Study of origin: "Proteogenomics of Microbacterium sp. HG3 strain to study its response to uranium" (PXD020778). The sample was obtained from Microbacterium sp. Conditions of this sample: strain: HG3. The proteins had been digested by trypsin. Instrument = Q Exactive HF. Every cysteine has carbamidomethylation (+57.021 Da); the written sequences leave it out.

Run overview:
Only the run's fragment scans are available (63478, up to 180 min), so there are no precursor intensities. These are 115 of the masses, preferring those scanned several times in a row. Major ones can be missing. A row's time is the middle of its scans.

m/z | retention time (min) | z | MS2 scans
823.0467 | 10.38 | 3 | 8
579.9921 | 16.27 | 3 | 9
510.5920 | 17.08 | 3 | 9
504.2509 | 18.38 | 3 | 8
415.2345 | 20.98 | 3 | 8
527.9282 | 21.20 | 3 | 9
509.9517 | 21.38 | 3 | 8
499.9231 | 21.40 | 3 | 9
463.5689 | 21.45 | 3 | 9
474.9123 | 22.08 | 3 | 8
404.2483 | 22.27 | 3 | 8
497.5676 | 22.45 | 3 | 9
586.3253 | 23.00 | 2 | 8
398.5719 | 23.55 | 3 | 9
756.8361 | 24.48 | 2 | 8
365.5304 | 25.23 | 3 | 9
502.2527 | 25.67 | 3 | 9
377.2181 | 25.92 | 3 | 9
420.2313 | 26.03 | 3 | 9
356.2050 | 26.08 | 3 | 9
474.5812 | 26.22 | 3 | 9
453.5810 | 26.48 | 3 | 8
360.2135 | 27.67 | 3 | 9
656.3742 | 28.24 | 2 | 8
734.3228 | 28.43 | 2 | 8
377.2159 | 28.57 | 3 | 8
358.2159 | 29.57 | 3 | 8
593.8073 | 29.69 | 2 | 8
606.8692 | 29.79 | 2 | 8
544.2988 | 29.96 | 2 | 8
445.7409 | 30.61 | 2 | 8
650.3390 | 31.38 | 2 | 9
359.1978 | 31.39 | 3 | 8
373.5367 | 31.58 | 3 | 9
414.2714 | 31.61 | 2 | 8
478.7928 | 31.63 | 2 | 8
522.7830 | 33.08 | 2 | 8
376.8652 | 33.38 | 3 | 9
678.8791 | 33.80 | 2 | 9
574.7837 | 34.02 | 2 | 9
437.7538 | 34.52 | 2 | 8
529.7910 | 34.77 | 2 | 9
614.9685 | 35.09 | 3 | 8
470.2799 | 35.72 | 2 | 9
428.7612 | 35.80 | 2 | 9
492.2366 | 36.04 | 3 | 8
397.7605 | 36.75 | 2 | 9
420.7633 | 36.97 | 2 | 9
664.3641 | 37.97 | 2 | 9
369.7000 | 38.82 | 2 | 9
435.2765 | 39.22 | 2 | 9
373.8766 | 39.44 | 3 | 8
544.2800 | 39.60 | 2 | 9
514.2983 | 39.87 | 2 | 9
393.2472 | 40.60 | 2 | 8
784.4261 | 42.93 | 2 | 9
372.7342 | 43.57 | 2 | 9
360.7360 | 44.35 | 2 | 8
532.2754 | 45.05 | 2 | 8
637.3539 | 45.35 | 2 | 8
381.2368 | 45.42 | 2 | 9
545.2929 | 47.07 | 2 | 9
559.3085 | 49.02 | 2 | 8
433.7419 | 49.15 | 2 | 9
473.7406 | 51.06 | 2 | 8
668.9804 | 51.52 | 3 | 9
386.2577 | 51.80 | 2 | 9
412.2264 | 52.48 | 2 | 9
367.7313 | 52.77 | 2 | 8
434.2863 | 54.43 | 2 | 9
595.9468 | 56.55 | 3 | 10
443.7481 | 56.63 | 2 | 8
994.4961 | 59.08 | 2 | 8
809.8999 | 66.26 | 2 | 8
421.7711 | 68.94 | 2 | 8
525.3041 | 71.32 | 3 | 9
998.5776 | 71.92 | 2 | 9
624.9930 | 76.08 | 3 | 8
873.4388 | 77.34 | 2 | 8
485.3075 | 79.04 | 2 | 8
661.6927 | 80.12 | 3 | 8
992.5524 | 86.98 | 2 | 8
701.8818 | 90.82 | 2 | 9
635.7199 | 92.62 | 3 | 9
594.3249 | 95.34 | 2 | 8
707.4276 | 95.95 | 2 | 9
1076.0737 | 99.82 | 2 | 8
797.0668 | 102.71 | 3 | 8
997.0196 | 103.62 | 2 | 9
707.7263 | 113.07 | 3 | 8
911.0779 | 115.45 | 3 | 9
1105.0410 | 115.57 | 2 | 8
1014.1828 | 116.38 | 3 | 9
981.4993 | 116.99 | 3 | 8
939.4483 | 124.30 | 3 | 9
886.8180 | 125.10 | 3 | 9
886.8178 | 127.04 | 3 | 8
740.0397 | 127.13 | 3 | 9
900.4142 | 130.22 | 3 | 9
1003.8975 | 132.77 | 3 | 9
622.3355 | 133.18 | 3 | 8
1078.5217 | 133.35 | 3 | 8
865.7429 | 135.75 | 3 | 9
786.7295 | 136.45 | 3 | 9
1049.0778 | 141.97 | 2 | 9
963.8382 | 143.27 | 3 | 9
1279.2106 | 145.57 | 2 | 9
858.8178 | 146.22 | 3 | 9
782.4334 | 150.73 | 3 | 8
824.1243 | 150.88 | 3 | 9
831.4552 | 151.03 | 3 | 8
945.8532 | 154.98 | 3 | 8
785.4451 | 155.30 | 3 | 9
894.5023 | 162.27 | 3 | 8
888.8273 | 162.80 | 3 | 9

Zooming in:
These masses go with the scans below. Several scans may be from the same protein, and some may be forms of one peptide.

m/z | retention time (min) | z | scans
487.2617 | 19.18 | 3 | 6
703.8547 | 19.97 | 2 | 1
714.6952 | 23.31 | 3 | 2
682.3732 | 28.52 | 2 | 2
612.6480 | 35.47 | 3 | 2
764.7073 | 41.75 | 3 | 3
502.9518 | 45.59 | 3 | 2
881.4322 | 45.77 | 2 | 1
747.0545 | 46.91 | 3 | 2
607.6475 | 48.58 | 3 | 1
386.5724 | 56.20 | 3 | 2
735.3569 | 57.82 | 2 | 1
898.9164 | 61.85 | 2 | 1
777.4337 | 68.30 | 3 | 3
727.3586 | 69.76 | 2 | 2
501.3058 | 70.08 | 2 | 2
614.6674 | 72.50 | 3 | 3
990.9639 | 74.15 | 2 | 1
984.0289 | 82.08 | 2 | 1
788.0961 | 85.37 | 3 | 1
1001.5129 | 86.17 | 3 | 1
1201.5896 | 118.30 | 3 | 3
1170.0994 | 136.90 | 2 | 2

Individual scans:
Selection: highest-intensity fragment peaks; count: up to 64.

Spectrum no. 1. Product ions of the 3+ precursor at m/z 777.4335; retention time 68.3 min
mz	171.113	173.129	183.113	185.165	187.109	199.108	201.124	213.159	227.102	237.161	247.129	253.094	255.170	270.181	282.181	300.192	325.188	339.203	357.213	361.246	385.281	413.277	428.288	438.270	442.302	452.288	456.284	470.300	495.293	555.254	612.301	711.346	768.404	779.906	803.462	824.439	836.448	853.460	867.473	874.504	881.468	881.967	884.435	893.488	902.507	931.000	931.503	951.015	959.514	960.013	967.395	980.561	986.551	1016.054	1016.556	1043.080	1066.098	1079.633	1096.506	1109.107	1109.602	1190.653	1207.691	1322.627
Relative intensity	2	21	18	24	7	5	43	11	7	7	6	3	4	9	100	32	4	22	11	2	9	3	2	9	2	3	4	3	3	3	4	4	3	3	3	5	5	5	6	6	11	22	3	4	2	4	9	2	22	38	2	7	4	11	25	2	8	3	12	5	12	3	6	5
Match: ISVIGVGPERDQVIVRHDLLD - very high, 99%
What each peak is: y2 = 247.129 | y5 = 612.301 | y6 = 768.404 | y7 = 867.473 | y8 = 980.561 | y9 = 1079.633 | y10 = 1207.691 | y15(2+) = 881.468 | y16(2+) = 931.000 | y17(2+) = 959.514 | y18(2+) = 1016.054 | y20(2+) = 1109.107 | b2 = 201.124 | b3 = 300.192 | b4 = 413.277 | b5 = 470.300 | y10-17 = 1190.653 | y17-17(2+) = 951.015 | b2-18 = 183.113 | b3-18 = 282.181 | b5-18 = 452.288 | a2 = 173.129 | a4 = 385.281 | a5 = 442.302 | internal IG = 171.113 | internal VI-28 = 185.165 | internal SV = 187.109 | internal PE-28 = 199.108 | internal VI = 213.159 | internal PE = 227.102 | internal HD = 253.094 | internal VIG = 270.181 | internal SVIG = 357.213 | y15(2+) iso1 = 881.967 | y17(2+) iso1 = 960.013 | y18(2+) iso1 = 1016.556 | y20(2+) iso1 = 1109.602
Probable co-eluting peptide: AHECDPVSAYGGVIAANGTVTLK [z=3] - y3 = 361.246 | y8 = 803.462 | y9 = 874.504 | b9 = 967.395

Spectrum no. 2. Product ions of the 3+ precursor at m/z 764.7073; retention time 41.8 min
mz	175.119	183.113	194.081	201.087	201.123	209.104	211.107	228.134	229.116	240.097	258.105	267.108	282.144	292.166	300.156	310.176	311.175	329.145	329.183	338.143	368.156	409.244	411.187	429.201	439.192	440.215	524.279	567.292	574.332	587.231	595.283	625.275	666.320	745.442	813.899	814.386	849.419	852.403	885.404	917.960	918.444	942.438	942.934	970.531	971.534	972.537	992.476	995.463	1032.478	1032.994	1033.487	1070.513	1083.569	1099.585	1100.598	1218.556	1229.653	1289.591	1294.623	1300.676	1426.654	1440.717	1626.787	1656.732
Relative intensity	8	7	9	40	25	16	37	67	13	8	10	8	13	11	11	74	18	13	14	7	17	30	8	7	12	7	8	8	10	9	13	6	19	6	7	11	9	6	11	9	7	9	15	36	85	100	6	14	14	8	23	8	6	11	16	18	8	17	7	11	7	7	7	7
Match: VQTEHAWFAARPSGTEDVYK - very high, 99%
Source protein: Phosphoglucomutase, alpha-D-glucose phosphate-specific (pgm, A0A4Y4BDR8, Microbacterium maritypicum)
What each peak is: y2 = 310.176 | y3 = 409.244 | y4 = 524.279 | y9 = 995.463 | y13 = 1440.717 | y14 = 1626.787 | y14(2+) = 813.899 | y15(2+) = 849.419 | y16(2+) = 917.960 | y18(2+) = 1032.994 | b2 = 228.134 | b3 = 329.183 | b5 = 595.283 | b6 = 666.320 | b7 = 852.403 | b9 = 1070.513 | b17(2+) = 942.438 | y2-18 = 292.166 | y10-18(2+) = 567.292 | b2-17 = 211.107 | b3-18 = 311.175 | b4-18 = 440.215 | internal TEH = 368.156 | internal TEHA = 439.192 | internal PSGTED = 587.231 | b17(2+) iso1 = 942.934
Probable co-eluting peptide: EVAEQPEAVANTIR [z=2] - y1 = 175.119 | b3 = 300.156 | b4 = 429.201 | y5 = 574.332 | y9 = 970.531

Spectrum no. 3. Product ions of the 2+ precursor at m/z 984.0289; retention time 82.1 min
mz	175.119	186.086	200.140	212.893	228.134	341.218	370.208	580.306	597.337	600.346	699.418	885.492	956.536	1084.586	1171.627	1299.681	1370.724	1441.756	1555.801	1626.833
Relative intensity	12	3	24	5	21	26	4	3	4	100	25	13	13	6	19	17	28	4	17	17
Match: NLLANAAQSQAWVPSIQR - very high, 99%
What each peak is: y1 = 175.119 | y5 = 600.346 | y6 = 699.418 | y7 = 885.492 | y8 = 956.536 | y9 = 1084.586 | y10 = 1171.627 | y11 = 1299.681 | y12 = 1370.724 | y13 = 1441.756 | y14 = 1555.801 | y15 = 1626.833 | b2 = 228.134 | b3 = 341.218 | b6 = 597.337 | b6-17 = 580.306 | a2 = 200.140 | internal AN = 186.086 | internal LANA = 370.208

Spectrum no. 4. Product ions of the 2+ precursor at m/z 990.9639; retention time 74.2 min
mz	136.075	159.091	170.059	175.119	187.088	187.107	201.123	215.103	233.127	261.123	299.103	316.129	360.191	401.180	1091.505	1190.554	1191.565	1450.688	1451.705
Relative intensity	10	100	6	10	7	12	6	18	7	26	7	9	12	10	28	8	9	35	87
Match: unassigned

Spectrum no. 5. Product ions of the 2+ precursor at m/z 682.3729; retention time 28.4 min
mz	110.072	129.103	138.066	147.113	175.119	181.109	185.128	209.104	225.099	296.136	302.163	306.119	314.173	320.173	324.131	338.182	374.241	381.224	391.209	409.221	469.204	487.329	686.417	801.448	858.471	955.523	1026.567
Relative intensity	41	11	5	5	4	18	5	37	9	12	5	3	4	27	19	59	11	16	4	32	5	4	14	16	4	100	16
Match: LSHAPGN(deam)GAAIGGLK - very high, 98%
Source protein: Phosphoglucomutase, alpha-D-glucose phosphate-specific (pgm, A0A4Y4BDR8, Microbacterium maritypicum)
What each peak is: y1 = 147.113 | y4 = 374.241 | y5 = 487.329 | y8 = 686.417 | y9 = 801.448 | y10 = 858.471 | y11 = 955.523 | y12 = 1026.567 | b3 = 338.182 | b4 = 409.221 | y1-18 = 129.103 | b3-18 = 320.173 | b4-18 = 391.209 | a4 = 381.224 | internal HA-28 = 181.109 | internal AI = 185.128 | internal HA = 209.104 | internal SH = 225.099 | internal SHA = 296.136 | internal PGN(deam)GAA = 469.204 | imm H = 110.072

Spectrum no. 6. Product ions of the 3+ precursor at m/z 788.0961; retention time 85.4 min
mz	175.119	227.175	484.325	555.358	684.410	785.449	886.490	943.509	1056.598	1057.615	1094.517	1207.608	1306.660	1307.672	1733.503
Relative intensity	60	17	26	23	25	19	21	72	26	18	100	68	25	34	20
Match: (pyro)-QVDRLQAGGGELVIGTTEAPIVR - high, 90%
What each peak is: y1 = 175.119 | y4 = 484.325 | y5 = 555.358 | y6 = 684.410 | y7 = 785.449 | y8 = 886.490 | y9 = 943.509 | y10 = 1056.598 | b11 = 1094.517 | b12 = 1207.608 | b13 = 1306.660 | b13 iso1 = 1307.672

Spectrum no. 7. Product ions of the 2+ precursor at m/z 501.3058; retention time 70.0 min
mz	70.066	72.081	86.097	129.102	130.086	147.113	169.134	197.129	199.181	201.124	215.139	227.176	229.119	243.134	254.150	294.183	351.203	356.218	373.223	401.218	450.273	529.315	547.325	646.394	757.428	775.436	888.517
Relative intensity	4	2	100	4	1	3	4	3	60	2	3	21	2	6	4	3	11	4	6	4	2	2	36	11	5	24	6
Match: LLEVPVGFK - very high, 99%
Source protein: Phosphoglucomutase, alpha-D-glucose phosphate-specific (pgm, A0A4Y4BDR8, Microbacterium maritypicum)
What each peak is: y1 = 147.113 | y2 = 294.183 | y3 = 351.203 | y4 = 450.273 | y5 = 547.325 | y6 = 646.394 | y7 = 775.436 | y8 = 888.517 | b2 = 227.176 | b3 = 356.218 | y1-18 = 129.102 | y1-17 = 130.086 | y7-18 = 757.428 | a2 = 199.181 | internal VP-28 = 169.134 | internal VP = 197.129 | internal EV-28 = 201.124 | internal LE-28 = 215.139 | internal EV = 229.119 | internal LE = 243.134 | internal PVG = 254.150 | internal PVGF = 401.218 | imm P = 70.066 | imm V = 72.081 | imm L/I = 86.097

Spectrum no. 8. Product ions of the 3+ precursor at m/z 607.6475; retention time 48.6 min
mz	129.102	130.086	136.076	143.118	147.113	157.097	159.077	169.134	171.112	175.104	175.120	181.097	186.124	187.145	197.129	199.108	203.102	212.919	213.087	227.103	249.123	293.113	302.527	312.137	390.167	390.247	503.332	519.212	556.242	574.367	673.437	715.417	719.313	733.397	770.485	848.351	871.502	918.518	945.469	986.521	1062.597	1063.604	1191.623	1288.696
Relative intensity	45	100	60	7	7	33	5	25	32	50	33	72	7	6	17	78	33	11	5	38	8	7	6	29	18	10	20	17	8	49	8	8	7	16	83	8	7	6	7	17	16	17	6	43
Match: TTPTMPEYEPVALSKR at M+1 - very high, 99%
Source protein: SDR family NAD(P)-dependent oxidoreductase (F6W70_08195, A0AAD4A0A2, Microbacterium maritypicum)
What each peak is: y1 = 175.120 | y3 = 390.247 | y4 = 503.332 | y5 = 574.367 | y6 = 673.437 | y7 = 770.485 | y9 = 1062.597 | y10 = 1191.623 | y11 = 1288.696 | b2 = 203.102 | a2 = 175.104 | internal PEY = 390.167 | internal PEYE = 519.212 | internal PTMPE = 556.242 | internal PTMPEY = 719.313 | imm Y = 136.076 | y9 iso1 = 1063.604

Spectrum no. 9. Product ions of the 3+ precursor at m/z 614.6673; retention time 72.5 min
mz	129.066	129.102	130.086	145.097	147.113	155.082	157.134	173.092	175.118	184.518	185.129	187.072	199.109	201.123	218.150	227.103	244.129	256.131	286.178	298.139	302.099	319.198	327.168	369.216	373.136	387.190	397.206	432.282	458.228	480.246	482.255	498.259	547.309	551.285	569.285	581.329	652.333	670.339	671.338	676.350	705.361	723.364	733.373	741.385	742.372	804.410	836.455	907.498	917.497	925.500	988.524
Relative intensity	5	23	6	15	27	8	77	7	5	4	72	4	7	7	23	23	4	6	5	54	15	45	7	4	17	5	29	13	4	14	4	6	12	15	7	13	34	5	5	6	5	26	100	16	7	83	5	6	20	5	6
Match: LAPEAVTATALAGEDITAK - very high, 99%
Source protein: Phosphoglucomutase, alpha-D-glucose phosphate-specific (pgm, A0A4Y4BDR8, Microbacterium maritypicum)
What each peak is: y1 = 147.113 | y2 = 218.150 | y3 = 319.198 | y4 = 432.282 | y5 = 547.309 | y6 = 676.350 | y7 = 733.373 | y8 = 804.410 | y9 = 917.497 | y10 = 988.524 | b2 = 185.129 | b6 = 581.329 | b10 = 925.500 | y1-18 = 129.102 | y1-17 = 130.086 | y2-17 = 201.123 | b9-18 = 836.455 | a2 = 157.134 | internal AG = 129.066 | internal TA-28 = 145.097 | internal TA-18 = 155.082 | internal TA = 173.092 | internal GE = 187.072 | internal PE-28 = 199.109 | internal PE = 227.103 | internal ATA = 244.129 | internal TAL = 286.178 | internal APE = 298.139 | internal GED = 302.099 | internal AGED = 373.136 | internal PEAV = 397.206 | internal PEAVT = 498.259

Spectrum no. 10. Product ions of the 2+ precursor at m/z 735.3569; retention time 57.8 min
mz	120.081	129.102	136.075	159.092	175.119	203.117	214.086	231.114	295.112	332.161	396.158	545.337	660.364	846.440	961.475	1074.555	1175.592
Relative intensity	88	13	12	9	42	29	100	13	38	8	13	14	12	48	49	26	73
Match: FM(ox)TLDWDEKIR - very high, 99%
Source protein: Phosphoglucomutase, alpha-D-glucose phosphate-specific (pgm, A0A4Y4BDR8, Microbacterium maritypicum)
What each peak is: y1 = 175.119 | y4 = 545.337 | y5 = 660.364 | y6 = 846.440 | y7 = 961.475 | y8 = 1074.555 | y9 = 1175.592 | b2 = 295.112 | b3 = 396.158 | b2-64 = 231.114 | b3-64 = 332.161 | imm F = 120.081 | imm W = 159.092

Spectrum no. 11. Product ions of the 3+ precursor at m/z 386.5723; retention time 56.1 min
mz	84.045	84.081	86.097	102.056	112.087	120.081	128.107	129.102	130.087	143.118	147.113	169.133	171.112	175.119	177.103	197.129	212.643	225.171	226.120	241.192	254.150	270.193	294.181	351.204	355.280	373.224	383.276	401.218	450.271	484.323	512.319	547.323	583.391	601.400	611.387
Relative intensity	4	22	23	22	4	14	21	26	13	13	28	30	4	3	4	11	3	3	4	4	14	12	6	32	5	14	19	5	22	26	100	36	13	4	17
Against scan 7, this peptide measures about 156.10 Da heavier. The peaks in common include scan 7's y1, y2, y3, y4 and y5. Moved by the same mass: that scan's b2 to 383.276 (b3 here), b3 to 512.319 (b4 here).
Match: RLLEVPVGFK - very high, 99%
Source protein: Phosphoglucomutase, alpha-D-glucose phosphate-specific (pgm, A0A4Y4BDR8, Microbacterium maritypicum)
What each peak is: y1 = 147.113 | y2 = 294.181 | y3 = 351.204 | y4 = 450.271 | y5 = 547.323 | b2 = 270.193 | b3 = 383.276 | b4 = 512.319 | b5 = 611.387 | y1-18 = 129.102 | y1-17 = 130.087 | a3 = 355.280 | a4 = 484.323 | a5 = 583.391 | internal VP-28 = 169.133 | internal VP = 197.129 | internal PVG = 254.150 | internal PVGF = 401.218 | imm E-18 = 84.045 | imm K-17 = 84.081 | imm L/I = 86.097 | imm E = 102.056 | imm R-17 = 112.087 | imm F = 120.081

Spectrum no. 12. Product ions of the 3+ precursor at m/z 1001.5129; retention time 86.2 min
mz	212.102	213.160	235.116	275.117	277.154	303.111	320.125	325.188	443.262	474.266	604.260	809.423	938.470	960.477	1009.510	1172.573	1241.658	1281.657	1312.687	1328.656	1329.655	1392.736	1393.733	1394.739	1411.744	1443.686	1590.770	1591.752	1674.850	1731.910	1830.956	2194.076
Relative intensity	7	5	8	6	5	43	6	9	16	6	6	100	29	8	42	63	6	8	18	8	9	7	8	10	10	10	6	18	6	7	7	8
Match: AACLGMVTRPALAVFDGVYAEPHTGLER at M+1 - high, 90%
What each peak is: y4 = 474.266 | y7 = 809.423 | y8 = 938.470 | y9 = 1009.510 | y10 = 1172.573 | y12 = 1328.656 | y13 = 1443.686 | y14 = 1590.770 | b3 = 303.111 | b6 = 604.260 | b9 = 960.477 | b12 = 1241.658 | b13 = 1312.687 | b14 = 1411.744 | b14-18 = 1393.733 | b14-17 = 1394.739 | a3 = 275.117 | internal FDG = 320.125 | y12 iso1 = 1329.655

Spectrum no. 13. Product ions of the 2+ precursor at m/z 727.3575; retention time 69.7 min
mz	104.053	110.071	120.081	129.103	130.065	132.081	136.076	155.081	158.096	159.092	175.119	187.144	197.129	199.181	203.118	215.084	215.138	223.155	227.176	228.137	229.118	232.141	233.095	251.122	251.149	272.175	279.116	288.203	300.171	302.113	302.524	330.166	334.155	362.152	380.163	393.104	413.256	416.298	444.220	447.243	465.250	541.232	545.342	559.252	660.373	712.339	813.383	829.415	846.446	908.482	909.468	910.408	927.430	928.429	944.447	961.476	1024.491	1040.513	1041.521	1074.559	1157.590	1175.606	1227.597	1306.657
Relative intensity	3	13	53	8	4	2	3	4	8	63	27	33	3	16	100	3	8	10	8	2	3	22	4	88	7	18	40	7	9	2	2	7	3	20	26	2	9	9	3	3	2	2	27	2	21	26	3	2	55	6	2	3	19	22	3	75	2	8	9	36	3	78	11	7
Compared with scan 10, the neutral mass is about 16.00 Da lighter. Shared peaks include scan 10's y1, y4, y5, y6, y7, y8 and y9. Moved by the same mass: scan 10's b2 to 279.116, b3 to 380.163.
Match: FMTLDWDEKIR - high, 90%
Source protein: Phosphoglucomutase, alpha-D-glucose phosphate-specific (pgm, A0A4Y4BDR8, Microbacterium maritypicum)
What each peak is: y1 = 175.119 | y2 = 288.203 | y3 = 416.298 | y4 = 545.342 | y5 = 660.373 | y6 = 846.446 | y7 = 961.476 | y8 = 1074.559 | y9 = 1175.606 | y10 = 1306.657 | b2 = 279.116 | b3 = 380.163 | y6-17 = 829.415 | y7-17 = 944.447 | y9-18 = 1157.590 | b3-18 = 362.152 | a2 = 251.122 | internal TL-28 = 187.144 | internal TL-18 = 197.129 | internal MT-18 = 215.084 | internal TL = 215.138 | internal LD = 229.118 | internal MT = 233.095 | internal DW = 302.113 | internal TLD = 330.166 | internal WDEK = 559.252 | imm M = 104.053 | imm F = 120.081 | imm W = 159.092
Probable co-eluting peptide: LIWINTPGNPDGR [z=2] - b2 = 227.176 | y2 = 232.141 | b3 = 413.256 | y4 = 444.220 | y7 = 712.339 | y8 = 813.383 | y9 = 927.430 | y10 = 1040.513

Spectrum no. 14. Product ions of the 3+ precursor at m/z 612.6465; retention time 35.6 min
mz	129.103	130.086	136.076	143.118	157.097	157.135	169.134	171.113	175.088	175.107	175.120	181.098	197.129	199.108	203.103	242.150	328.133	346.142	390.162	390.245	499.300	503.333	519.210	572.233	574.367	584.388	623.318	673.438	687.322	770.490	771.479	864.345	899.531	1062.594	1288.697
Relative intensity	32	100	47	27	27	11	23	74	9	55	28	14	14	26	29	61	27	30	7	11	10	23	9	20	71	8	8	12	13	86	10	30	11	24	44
Match: TTPTM(ox)PEYEPVALSKR - very high, 99%
Source protein: SDR family NAD(P)-dependent oxidoreductase (F6W70_08195, A0AAD4A0A2, Microbacterium maritypicum)
What each peak is: y1 = 175.120 | y3 = 390.245 | y4 = 503.333 | y5 = 574.367 | y6 = 673.438 | y7 = 770.490 | y8 = 899.531 | y9 = 1062.594 | y11 = 1288.697 | b2 = 203.103 | a2 = 175.107 | internal VA-28 = 143.118 | internal PV-28 = 169.134 | internal VA = 171.113 | internal TP-18 = 181.098 | internal PV = 197.129 | internal TP = 199.108 | internal PTM(ox)-18 = 328.133 | internal PTM(ox) = 346.142 | internal PEYE = 519.210 | imm Y = 136.076

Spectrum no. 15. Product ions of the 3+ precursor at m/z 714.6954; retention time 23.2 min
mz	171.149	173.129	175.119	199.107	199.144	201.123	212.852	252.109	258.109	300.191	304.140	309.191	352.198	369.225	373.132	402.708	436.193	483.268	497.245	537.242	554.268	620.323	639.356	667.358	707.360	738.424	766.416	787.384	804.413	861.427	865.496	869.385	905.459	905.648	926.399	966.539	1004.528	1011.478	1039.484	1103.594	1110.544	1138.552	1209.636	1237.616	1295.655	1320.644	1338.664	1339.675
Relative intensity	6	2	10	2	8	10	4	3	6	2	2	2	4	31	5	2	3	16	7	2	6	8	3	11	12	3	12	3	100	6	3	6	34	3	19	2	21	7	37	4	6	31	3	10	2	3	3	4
Match: AADDPGRADGIVVTPSHNPPR - very high, 99%
Source protein: a variant or close relative of Phosphoglucomutase, alpha-D-glucose phosphate-specific (pgm, A0A4Y4BDR8, Microbacterium maritypicum)
What each peak is: y1 = 175.119 | y3 = 369.225 | y4 = 483.268 | y5 = 620.323 | y6 = 707.360 | y7 = 804.413 | y7(2+) = 402.708 | y8 = 905.459 | y9 = 1004.528 | y10 = 1103.594 | b3 = 258.109 | b4 = 373.132 | b9 = 869.385 | b10 = 926.399 | b11 = 1039.484 | b12 = 1138.552 | b13 = 1237.616 | b14 = 1338.664 | y3-17 = 352.198 | y7-17 = 787.384 | b14-18 = 1320.644 | internal VV-28 = 171.149 | internal VT-28 = 173.129 | internal TP = 199.107 | internal VV = 199.144 | internal VT = 201.123 | internal HN = 252.109 | internal VVT = 300.191 | internal PSHN = 436.193 | internal PGRAD = 497.245 | internal PGRADG = 554.268 | b14 iso1 = 1339.675

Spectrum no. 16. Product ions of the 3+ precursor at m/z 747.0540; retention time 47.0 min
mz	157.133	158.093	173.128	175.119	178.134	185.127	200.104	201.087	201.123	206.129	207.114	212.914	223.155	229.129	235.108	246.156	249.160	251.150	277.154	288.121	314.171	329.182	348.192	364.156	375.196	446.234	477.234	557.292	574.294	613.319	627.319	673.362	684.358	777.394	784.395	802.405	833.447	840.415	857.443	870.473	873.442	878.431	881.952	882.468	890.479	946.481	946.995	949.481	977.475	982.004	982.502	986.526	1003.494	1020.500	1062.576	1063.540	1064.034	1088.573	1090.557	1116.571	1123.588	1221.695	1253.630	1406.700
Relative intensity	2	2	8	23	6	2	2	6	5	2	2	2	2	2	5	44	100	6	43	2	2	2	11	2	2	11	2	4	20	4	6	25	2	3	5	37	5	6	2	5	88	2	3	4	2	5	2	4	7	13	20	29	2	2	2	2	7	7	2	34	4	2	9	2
Match: LYAESLRGPEHLAEVQAEAR - very high, 99%
Source protein: Phosphoglucomutase, alpha-D-glucose phosphate-specific (pgm, A0A4Y4BDR8, Microbacterium maritypicum)
What each peak is: y1 = 175.119 | y2 = 246.156 | y3 = 375.196 | y4 = 446.234 | y5 = 574.294 | y6 = 673.362 | y7 = 802.405 | y8 = 873.442 | y9 = 986.526 | y10 = 1123.588 | y13 = 1406.700 | y16(2+) = 881.952 | y17(2+) = 946.481 | y18(2+) = 982.004 | y19(2+) = 1063.540 | b2 = 277.154 | b3 = 348.192 | b4 = 477.234 | b7 = 833.447 | b8 = 890.479 | b10 = 1116.571 | b11 = 1253.630 | b11(2+) = 627.319 | y1-17 = 158.093 | y2-17 = 229.129 | y7-18 = 784.395 | a2 = 249.160 | a10 = 1088.573 | internal LA-28 = 157.133 | internal SL-28 = 173.128 | internal LA = 185.127 | internal QA = 200.104 | internal AE = 201.087 | internal SL = 201.123 | internal YA-28 = 207.114 | internal HL-28 = 223.155 | internal YA = 235.108 | internal HL = 251.150 | internal AES = 288.121 | internal LAE = 314.171 | y18(2+) iso1 = 982.502

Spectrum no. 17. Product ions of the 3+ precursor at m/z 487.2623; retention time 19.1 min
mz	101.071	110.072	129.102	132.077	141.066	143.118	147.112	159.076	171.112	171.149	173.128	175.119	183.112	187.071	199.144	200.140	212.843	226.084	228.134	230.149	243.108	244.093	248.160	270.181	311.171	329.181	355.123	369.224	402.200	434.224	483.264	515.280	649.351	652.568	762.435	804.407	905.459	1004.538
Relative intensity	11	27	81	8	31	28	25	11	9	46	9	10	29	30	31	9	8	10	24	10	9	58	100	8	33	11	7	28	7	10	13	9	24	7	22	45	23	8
Compared with scan 15, the neutral mass is about 682.30 Da lighter. Recurring here: scan 15's y1, y3, y4, y7 and y8. Shifted by that mass: scan 15's b10 to 244.093 (b3 here).
Match: ADGIVVTPSHNPPR - very high, 98%
Source protein: Phosphoglucomutase, alpha-D-glucose phosphate-specific (pgm, A0A4Y4BDR8, Microbacterium maritypicum)
What each peak is: y1 = 175.119 | y3 = 369.224 | y4 = 483.264 | y7 = 804.407 | y8 = 905.459 | b2 = 187.071 | b3 = 244.093 | b3-18 = 226.084 | a2 = 159.076 | internal GIV = 270.181 | imm H = 110.072

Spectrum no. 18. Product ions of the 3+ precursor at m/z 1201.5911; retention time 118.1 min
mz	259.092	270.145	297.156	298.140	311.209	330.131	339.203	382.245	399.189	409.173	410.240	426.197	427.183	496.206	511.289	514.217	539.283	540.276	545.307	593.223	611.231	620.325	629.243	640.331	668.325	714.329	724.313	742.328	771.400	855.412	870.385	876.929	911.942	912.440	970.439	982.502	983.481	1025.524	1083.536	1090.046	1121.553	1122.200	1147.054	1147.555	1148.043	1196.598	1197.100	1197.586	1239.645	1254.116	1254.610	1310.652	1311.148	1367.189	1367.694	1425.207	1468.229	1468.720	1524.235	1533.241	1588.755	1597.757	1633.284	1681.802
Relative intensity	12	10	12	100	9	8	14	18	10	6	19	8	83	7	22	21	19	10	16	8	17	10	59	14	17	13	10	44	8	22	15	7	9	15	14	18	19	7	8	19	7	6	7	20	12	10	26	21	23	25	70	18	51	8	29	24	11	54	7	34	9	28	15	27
Match: AGLPAEESDLIDVDELIAAYYDRTPNPEVAAER - high, 90%
Source protein: Phosphoglucomutase, alpha-D-glucose phosphate-specific (pgm, A0A4Y4BDR8, Microbacterium maritypicum)
What each peak is: y5 = 545.307 | y7 = 771.400 | y9 = 982.502 | y10 = 1083.536 | y11 = 1239.645 | y11(2+) = 620.325 | y16(2+) = 911.942 | y20(2+) = 1147.054 | y21(2+) = 1196.598 | y22(2+) = 1254.116 | y24(2+) = 1367.189 | y26(2+) = 1468.229 | b4 = 339.203 | b5 = 410.240 | b6 = 539.283 | b7 = 668.325 | b9 = 870.385 | b10 = 983.481 | b13 = 1310.652 | b24(2+) = 1311.148 | y27-17(2+) = 1524.235 | y28-17(2+) = 1588.755 | a4 = 311.209 | a5 = 382.245 | a6 = 511.289 | a7 = 640.331 | internal PAE = 298.140 | internal AEE = 330.131 | internal PAEE = 427.183 | internal PAEES = 514.217 | internal PAEESD = 629.243 | y16(2+) iso1 = 912.440 | y20(2+) iso1 = 1147.555 | y21(2+) iso1 = 1197.100 | y22(2+) iso1 = 1254.610

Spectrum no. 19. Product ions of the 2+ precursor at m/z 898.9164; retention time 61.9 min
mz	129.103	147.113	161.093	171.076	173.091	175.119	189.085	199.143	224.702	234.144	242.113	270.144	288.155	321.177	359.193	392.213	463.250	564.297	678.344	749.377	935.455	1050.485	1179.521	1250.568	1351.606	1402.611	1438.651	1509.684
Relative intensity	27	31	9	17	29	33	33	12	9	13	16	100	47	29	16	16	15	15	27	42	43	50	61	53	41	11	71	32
Match: TSVASTAEDWANTAASSK - very high, 99%
What each peak is: y1 = 147.113 | y2 = 234.144 | y3 = 321.177 | y4 = 392.213 | y5 = 463.250 | y6 = 564.297 | y7 = 678.344 | y8 = 749.377 | y9 = 935.455 | y10 = 1050.485 | y11 = 1179.521 | y12 = 1250.568 | y13 = 1351.606 | y14 = 1438.651 | y15 = 1509.684 | b2 = 189.085 | b3 = 288.155 | b4 = 359.193 | y1-18 = 129.103 | b2-18 = 171.076 | b3-18 = 270.144 | a2 = 161.093 | internal TA = 173.091

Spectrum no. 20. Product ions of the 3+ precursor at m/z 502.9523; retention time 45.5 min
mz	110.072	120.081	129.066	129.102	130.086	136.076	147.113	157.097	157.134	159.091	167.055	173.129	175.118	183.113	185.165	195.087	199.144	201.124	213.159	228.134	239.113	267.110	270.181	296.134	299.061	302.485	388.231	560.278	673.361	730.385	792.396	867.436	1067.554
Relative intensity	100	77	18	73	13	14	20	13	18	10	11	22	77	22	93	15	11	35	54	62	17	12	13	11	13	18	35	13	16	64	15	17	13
Match: AGVLVVTHGLGDVNR - very high, 99%
Source protein: CDP-glycerol glycerophosphotransferase family protein (NMQ05_11570, A0ACD4B2X4, Microbacterium maritypicum)
What each peak is: y1 = 175.118 | y3 = 388.231 | y5 = 560.278 | y6 = 673.361 | y7 = 730.385 | y8 = 867.436 | y10 = 1067.554 | b2 = 129.066 | b3 = 228.134 | internal GV-28 = 129.102 | internal GV = 157.097 | internal VT-28 = 173.129 | internal VT-18 = 183.113 | internal VL-28 = 185.165 | internal HG = 195.087 | internal VV = 199.144 | internal VT = 201.124 | internal VL = 213.159 | internal TH = 239.113 | internal GVL = 270.181 | internal THG = 296.134 | imm H = 110.072

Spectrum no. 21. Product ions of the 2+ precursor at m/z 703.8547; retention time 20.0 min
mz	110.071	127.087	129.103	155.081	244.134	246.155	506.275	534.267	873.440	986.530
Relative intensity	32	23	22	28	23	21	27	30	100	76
Compared with scan 16, this peptide measures about 832.45 Da lighter. The peaks in common include that scan's y2, y8 and y9.
Match: GPEHLAEVQAEAR - high, 90%
Source protein: Phosphoglucomutase, alpha-D-glucose phosphate-specific (pgm, A0A4Y4BDR8, Microbacterium maritypicum)
What each peak is: y2 = 246.155 | y8 = 873.440 | y9 = 986.530 | b2 = 155.081 | b5 = 534.267 | a2 = 127.087 | imm H = 110.071

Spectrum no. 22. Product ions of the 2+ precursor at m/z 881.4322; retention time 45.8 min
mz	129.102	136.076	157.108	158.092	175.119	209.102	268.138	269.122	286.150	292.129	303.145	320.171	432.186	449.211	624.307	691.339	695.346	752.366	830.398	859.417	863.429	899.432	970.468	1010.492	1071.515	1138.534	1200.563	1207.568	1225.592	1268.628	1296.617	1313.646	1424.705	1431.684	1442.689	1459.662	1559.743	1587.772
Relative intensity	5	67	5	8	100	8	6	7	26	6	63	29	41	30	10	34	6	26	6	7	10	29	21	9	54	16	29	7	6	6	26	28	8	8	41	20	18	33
Match: YRELETAFGASAYQR - very high, 99%
Source protein: Phosphoglucomutase, alpha-D-glucose phosphate-specific (pgm, A0A4Y4BDR8, Microbacterium maritypicum)
What each peak is: y1 = 175.119 | y5 = 624.307 | y6 = 695.346 | y7 = 752.366 | y8 = 899.432 | y9 = 970.468 | y10 = 1071.515 | y11 = 1200.563 | y12 = 1313.646 | y13 = 1442.689 | b2 = 320.171 | b3 = 449.211 | b5 = 691.339 | b7 = 863.429 | b8 = 1010.492 | b11 = 1225.592 | b12 = 1296.617 | y1-18 = 157.108 | y1-17 = 158.092 | y2-17 = 286.150 | b2-17 = 303.145 | b3-17 = 432.186 | b11-18 = 1207.568 | a12 = 1268.628 | internal YQ = 292.129 | imm Y = 136.076

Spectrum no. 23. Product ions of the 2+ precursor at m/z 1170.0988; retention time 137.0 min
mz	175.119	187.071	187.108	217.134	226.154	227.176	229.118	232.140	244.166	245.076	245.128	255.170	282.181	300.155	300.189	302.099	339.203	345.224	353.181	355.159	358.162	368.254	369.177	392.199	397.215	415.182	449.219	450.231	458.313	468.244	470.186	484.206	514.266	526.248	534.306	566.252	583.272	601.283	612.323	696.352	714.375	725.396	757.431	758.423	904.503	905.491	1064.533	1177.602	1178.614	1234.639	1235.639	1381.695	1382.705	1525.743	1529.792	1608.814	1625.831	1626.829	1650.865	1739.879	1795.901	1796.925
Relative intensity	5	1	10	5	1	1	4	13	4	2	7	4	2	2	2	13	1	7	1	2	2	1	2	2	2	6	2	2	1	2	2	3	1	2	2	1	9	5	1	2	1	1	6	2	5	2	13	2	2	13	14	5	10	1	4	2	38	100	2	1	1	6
Match: SVLDEGLPFFGICFGNQLLGR - very high, 99%
What each peak is: y1 = 175.119 | y2 = 232.140 | y3 = 345.224 | y4 = 458.313 | y7 = 757.431 | y8 = 904.503 | y9 = 1064.533 | y10 = 1177.602 | y11 = 1234.639 | y12 = 1381.695 | y14 = 1625.831 | b2 = 187.108 | b3 = 300.189 | b6 = 601.283 | b7 = 714.375 | y14-17 = 1608.814 | b3-18 = 282.181 | b4-18 = 397.215 | b5-18 = 526.248 | b6-18 = 583.272 | b7-18 = 696.352 | internal EGL = 300.155 | internal DEG = 302.099 | internal LDE = 358.162 | internal PFF = 392.199 | internal LDEG = 415.182 | internal PFFG = 449.219 | y10 iso1 = 1178.614 | y11 iso1 = 1235.639

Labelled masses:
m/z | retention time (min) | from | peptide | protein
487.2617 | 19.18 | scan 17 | ADGIVVTPSHNPPR | pgm
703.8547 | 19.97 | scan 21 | GPEHLAEVQAEAR | pgm
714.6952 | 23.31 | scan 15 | AADDPGRADGIVVTPSHNPPR | a variant or close relative of pgm
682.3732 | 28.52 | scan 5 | LSHAPGN(deam)GAAIGGLK | pgm
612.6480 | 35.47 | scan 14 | TTPTM(ox)PEYEPVALSKR | SDR family NAD(P)-dependent oxidoreductase (A0AAD4A0A2)
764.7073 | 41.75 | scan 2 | VQTEHAWFAARPSGTEDVYK | pgm
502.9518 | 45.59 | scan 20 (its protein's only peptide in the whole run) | AGVLVVTHGLGDVNR | CDP-glycerol glycerophosphotransferase family protein (A0ACD4B2X4) (rests on one peptide)
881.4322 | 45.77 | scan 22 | YRELETAFGASAYQR | pgm
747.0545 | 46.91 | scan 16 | LYAESLRGPEHLAEVQAEAR | pgm
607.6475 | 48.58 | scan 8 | TTPTMPEYEPVALSKR at M+1 | SDR family NAD(P)-dependent oxidoreductase (A0AAD4A0A2)
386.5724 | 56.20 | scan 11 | RLLEVPVGFK | pgm
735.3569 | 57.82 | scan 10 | FM(ox)TLDWDEKIR | pgm
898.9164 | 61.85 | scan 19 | TSVASTAEDWANTAASSK | -
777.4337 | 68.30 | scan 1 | ISVIGVGPERDQVIVRHDLLD | -
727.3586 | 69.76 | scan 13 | FMTLDWDEKIR | pgm
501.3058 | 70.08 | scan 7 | LLEVPVGFK | pgm
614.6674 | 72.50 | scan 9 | LAPEAVTATALAGEDITAK | pgm
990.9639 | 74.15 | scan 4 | unassigned | -
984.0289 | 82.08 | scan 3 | NLLANAAQSQAWVPSIQR | -
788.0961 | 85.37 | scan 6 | (pyro)-QVDRLQAGGGELVIGTTEAPIVR | -
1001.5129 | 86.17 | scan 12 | AACLGMVTRPALAVFDGVYAEPHTGLER at M+1 | -
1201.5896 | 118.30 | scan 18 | AGLPAEESDLIDVDELIAAYYDRTPNPEVAAER | pgm
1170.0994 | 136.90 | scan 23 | SVLDEGLPFFGICFGNQLLGR | -

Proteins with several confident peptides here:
- Scans 2, 5, 7, 9, 10, 11, 13, 15, 16, 17, 18, 21 and 22: 12 peptides of Phosphoglucomutase, alpha-D-glucose phosphate-specific (pgm, A0A4Y4BDR8, Microbacterium maritypicum) or of its close relatives.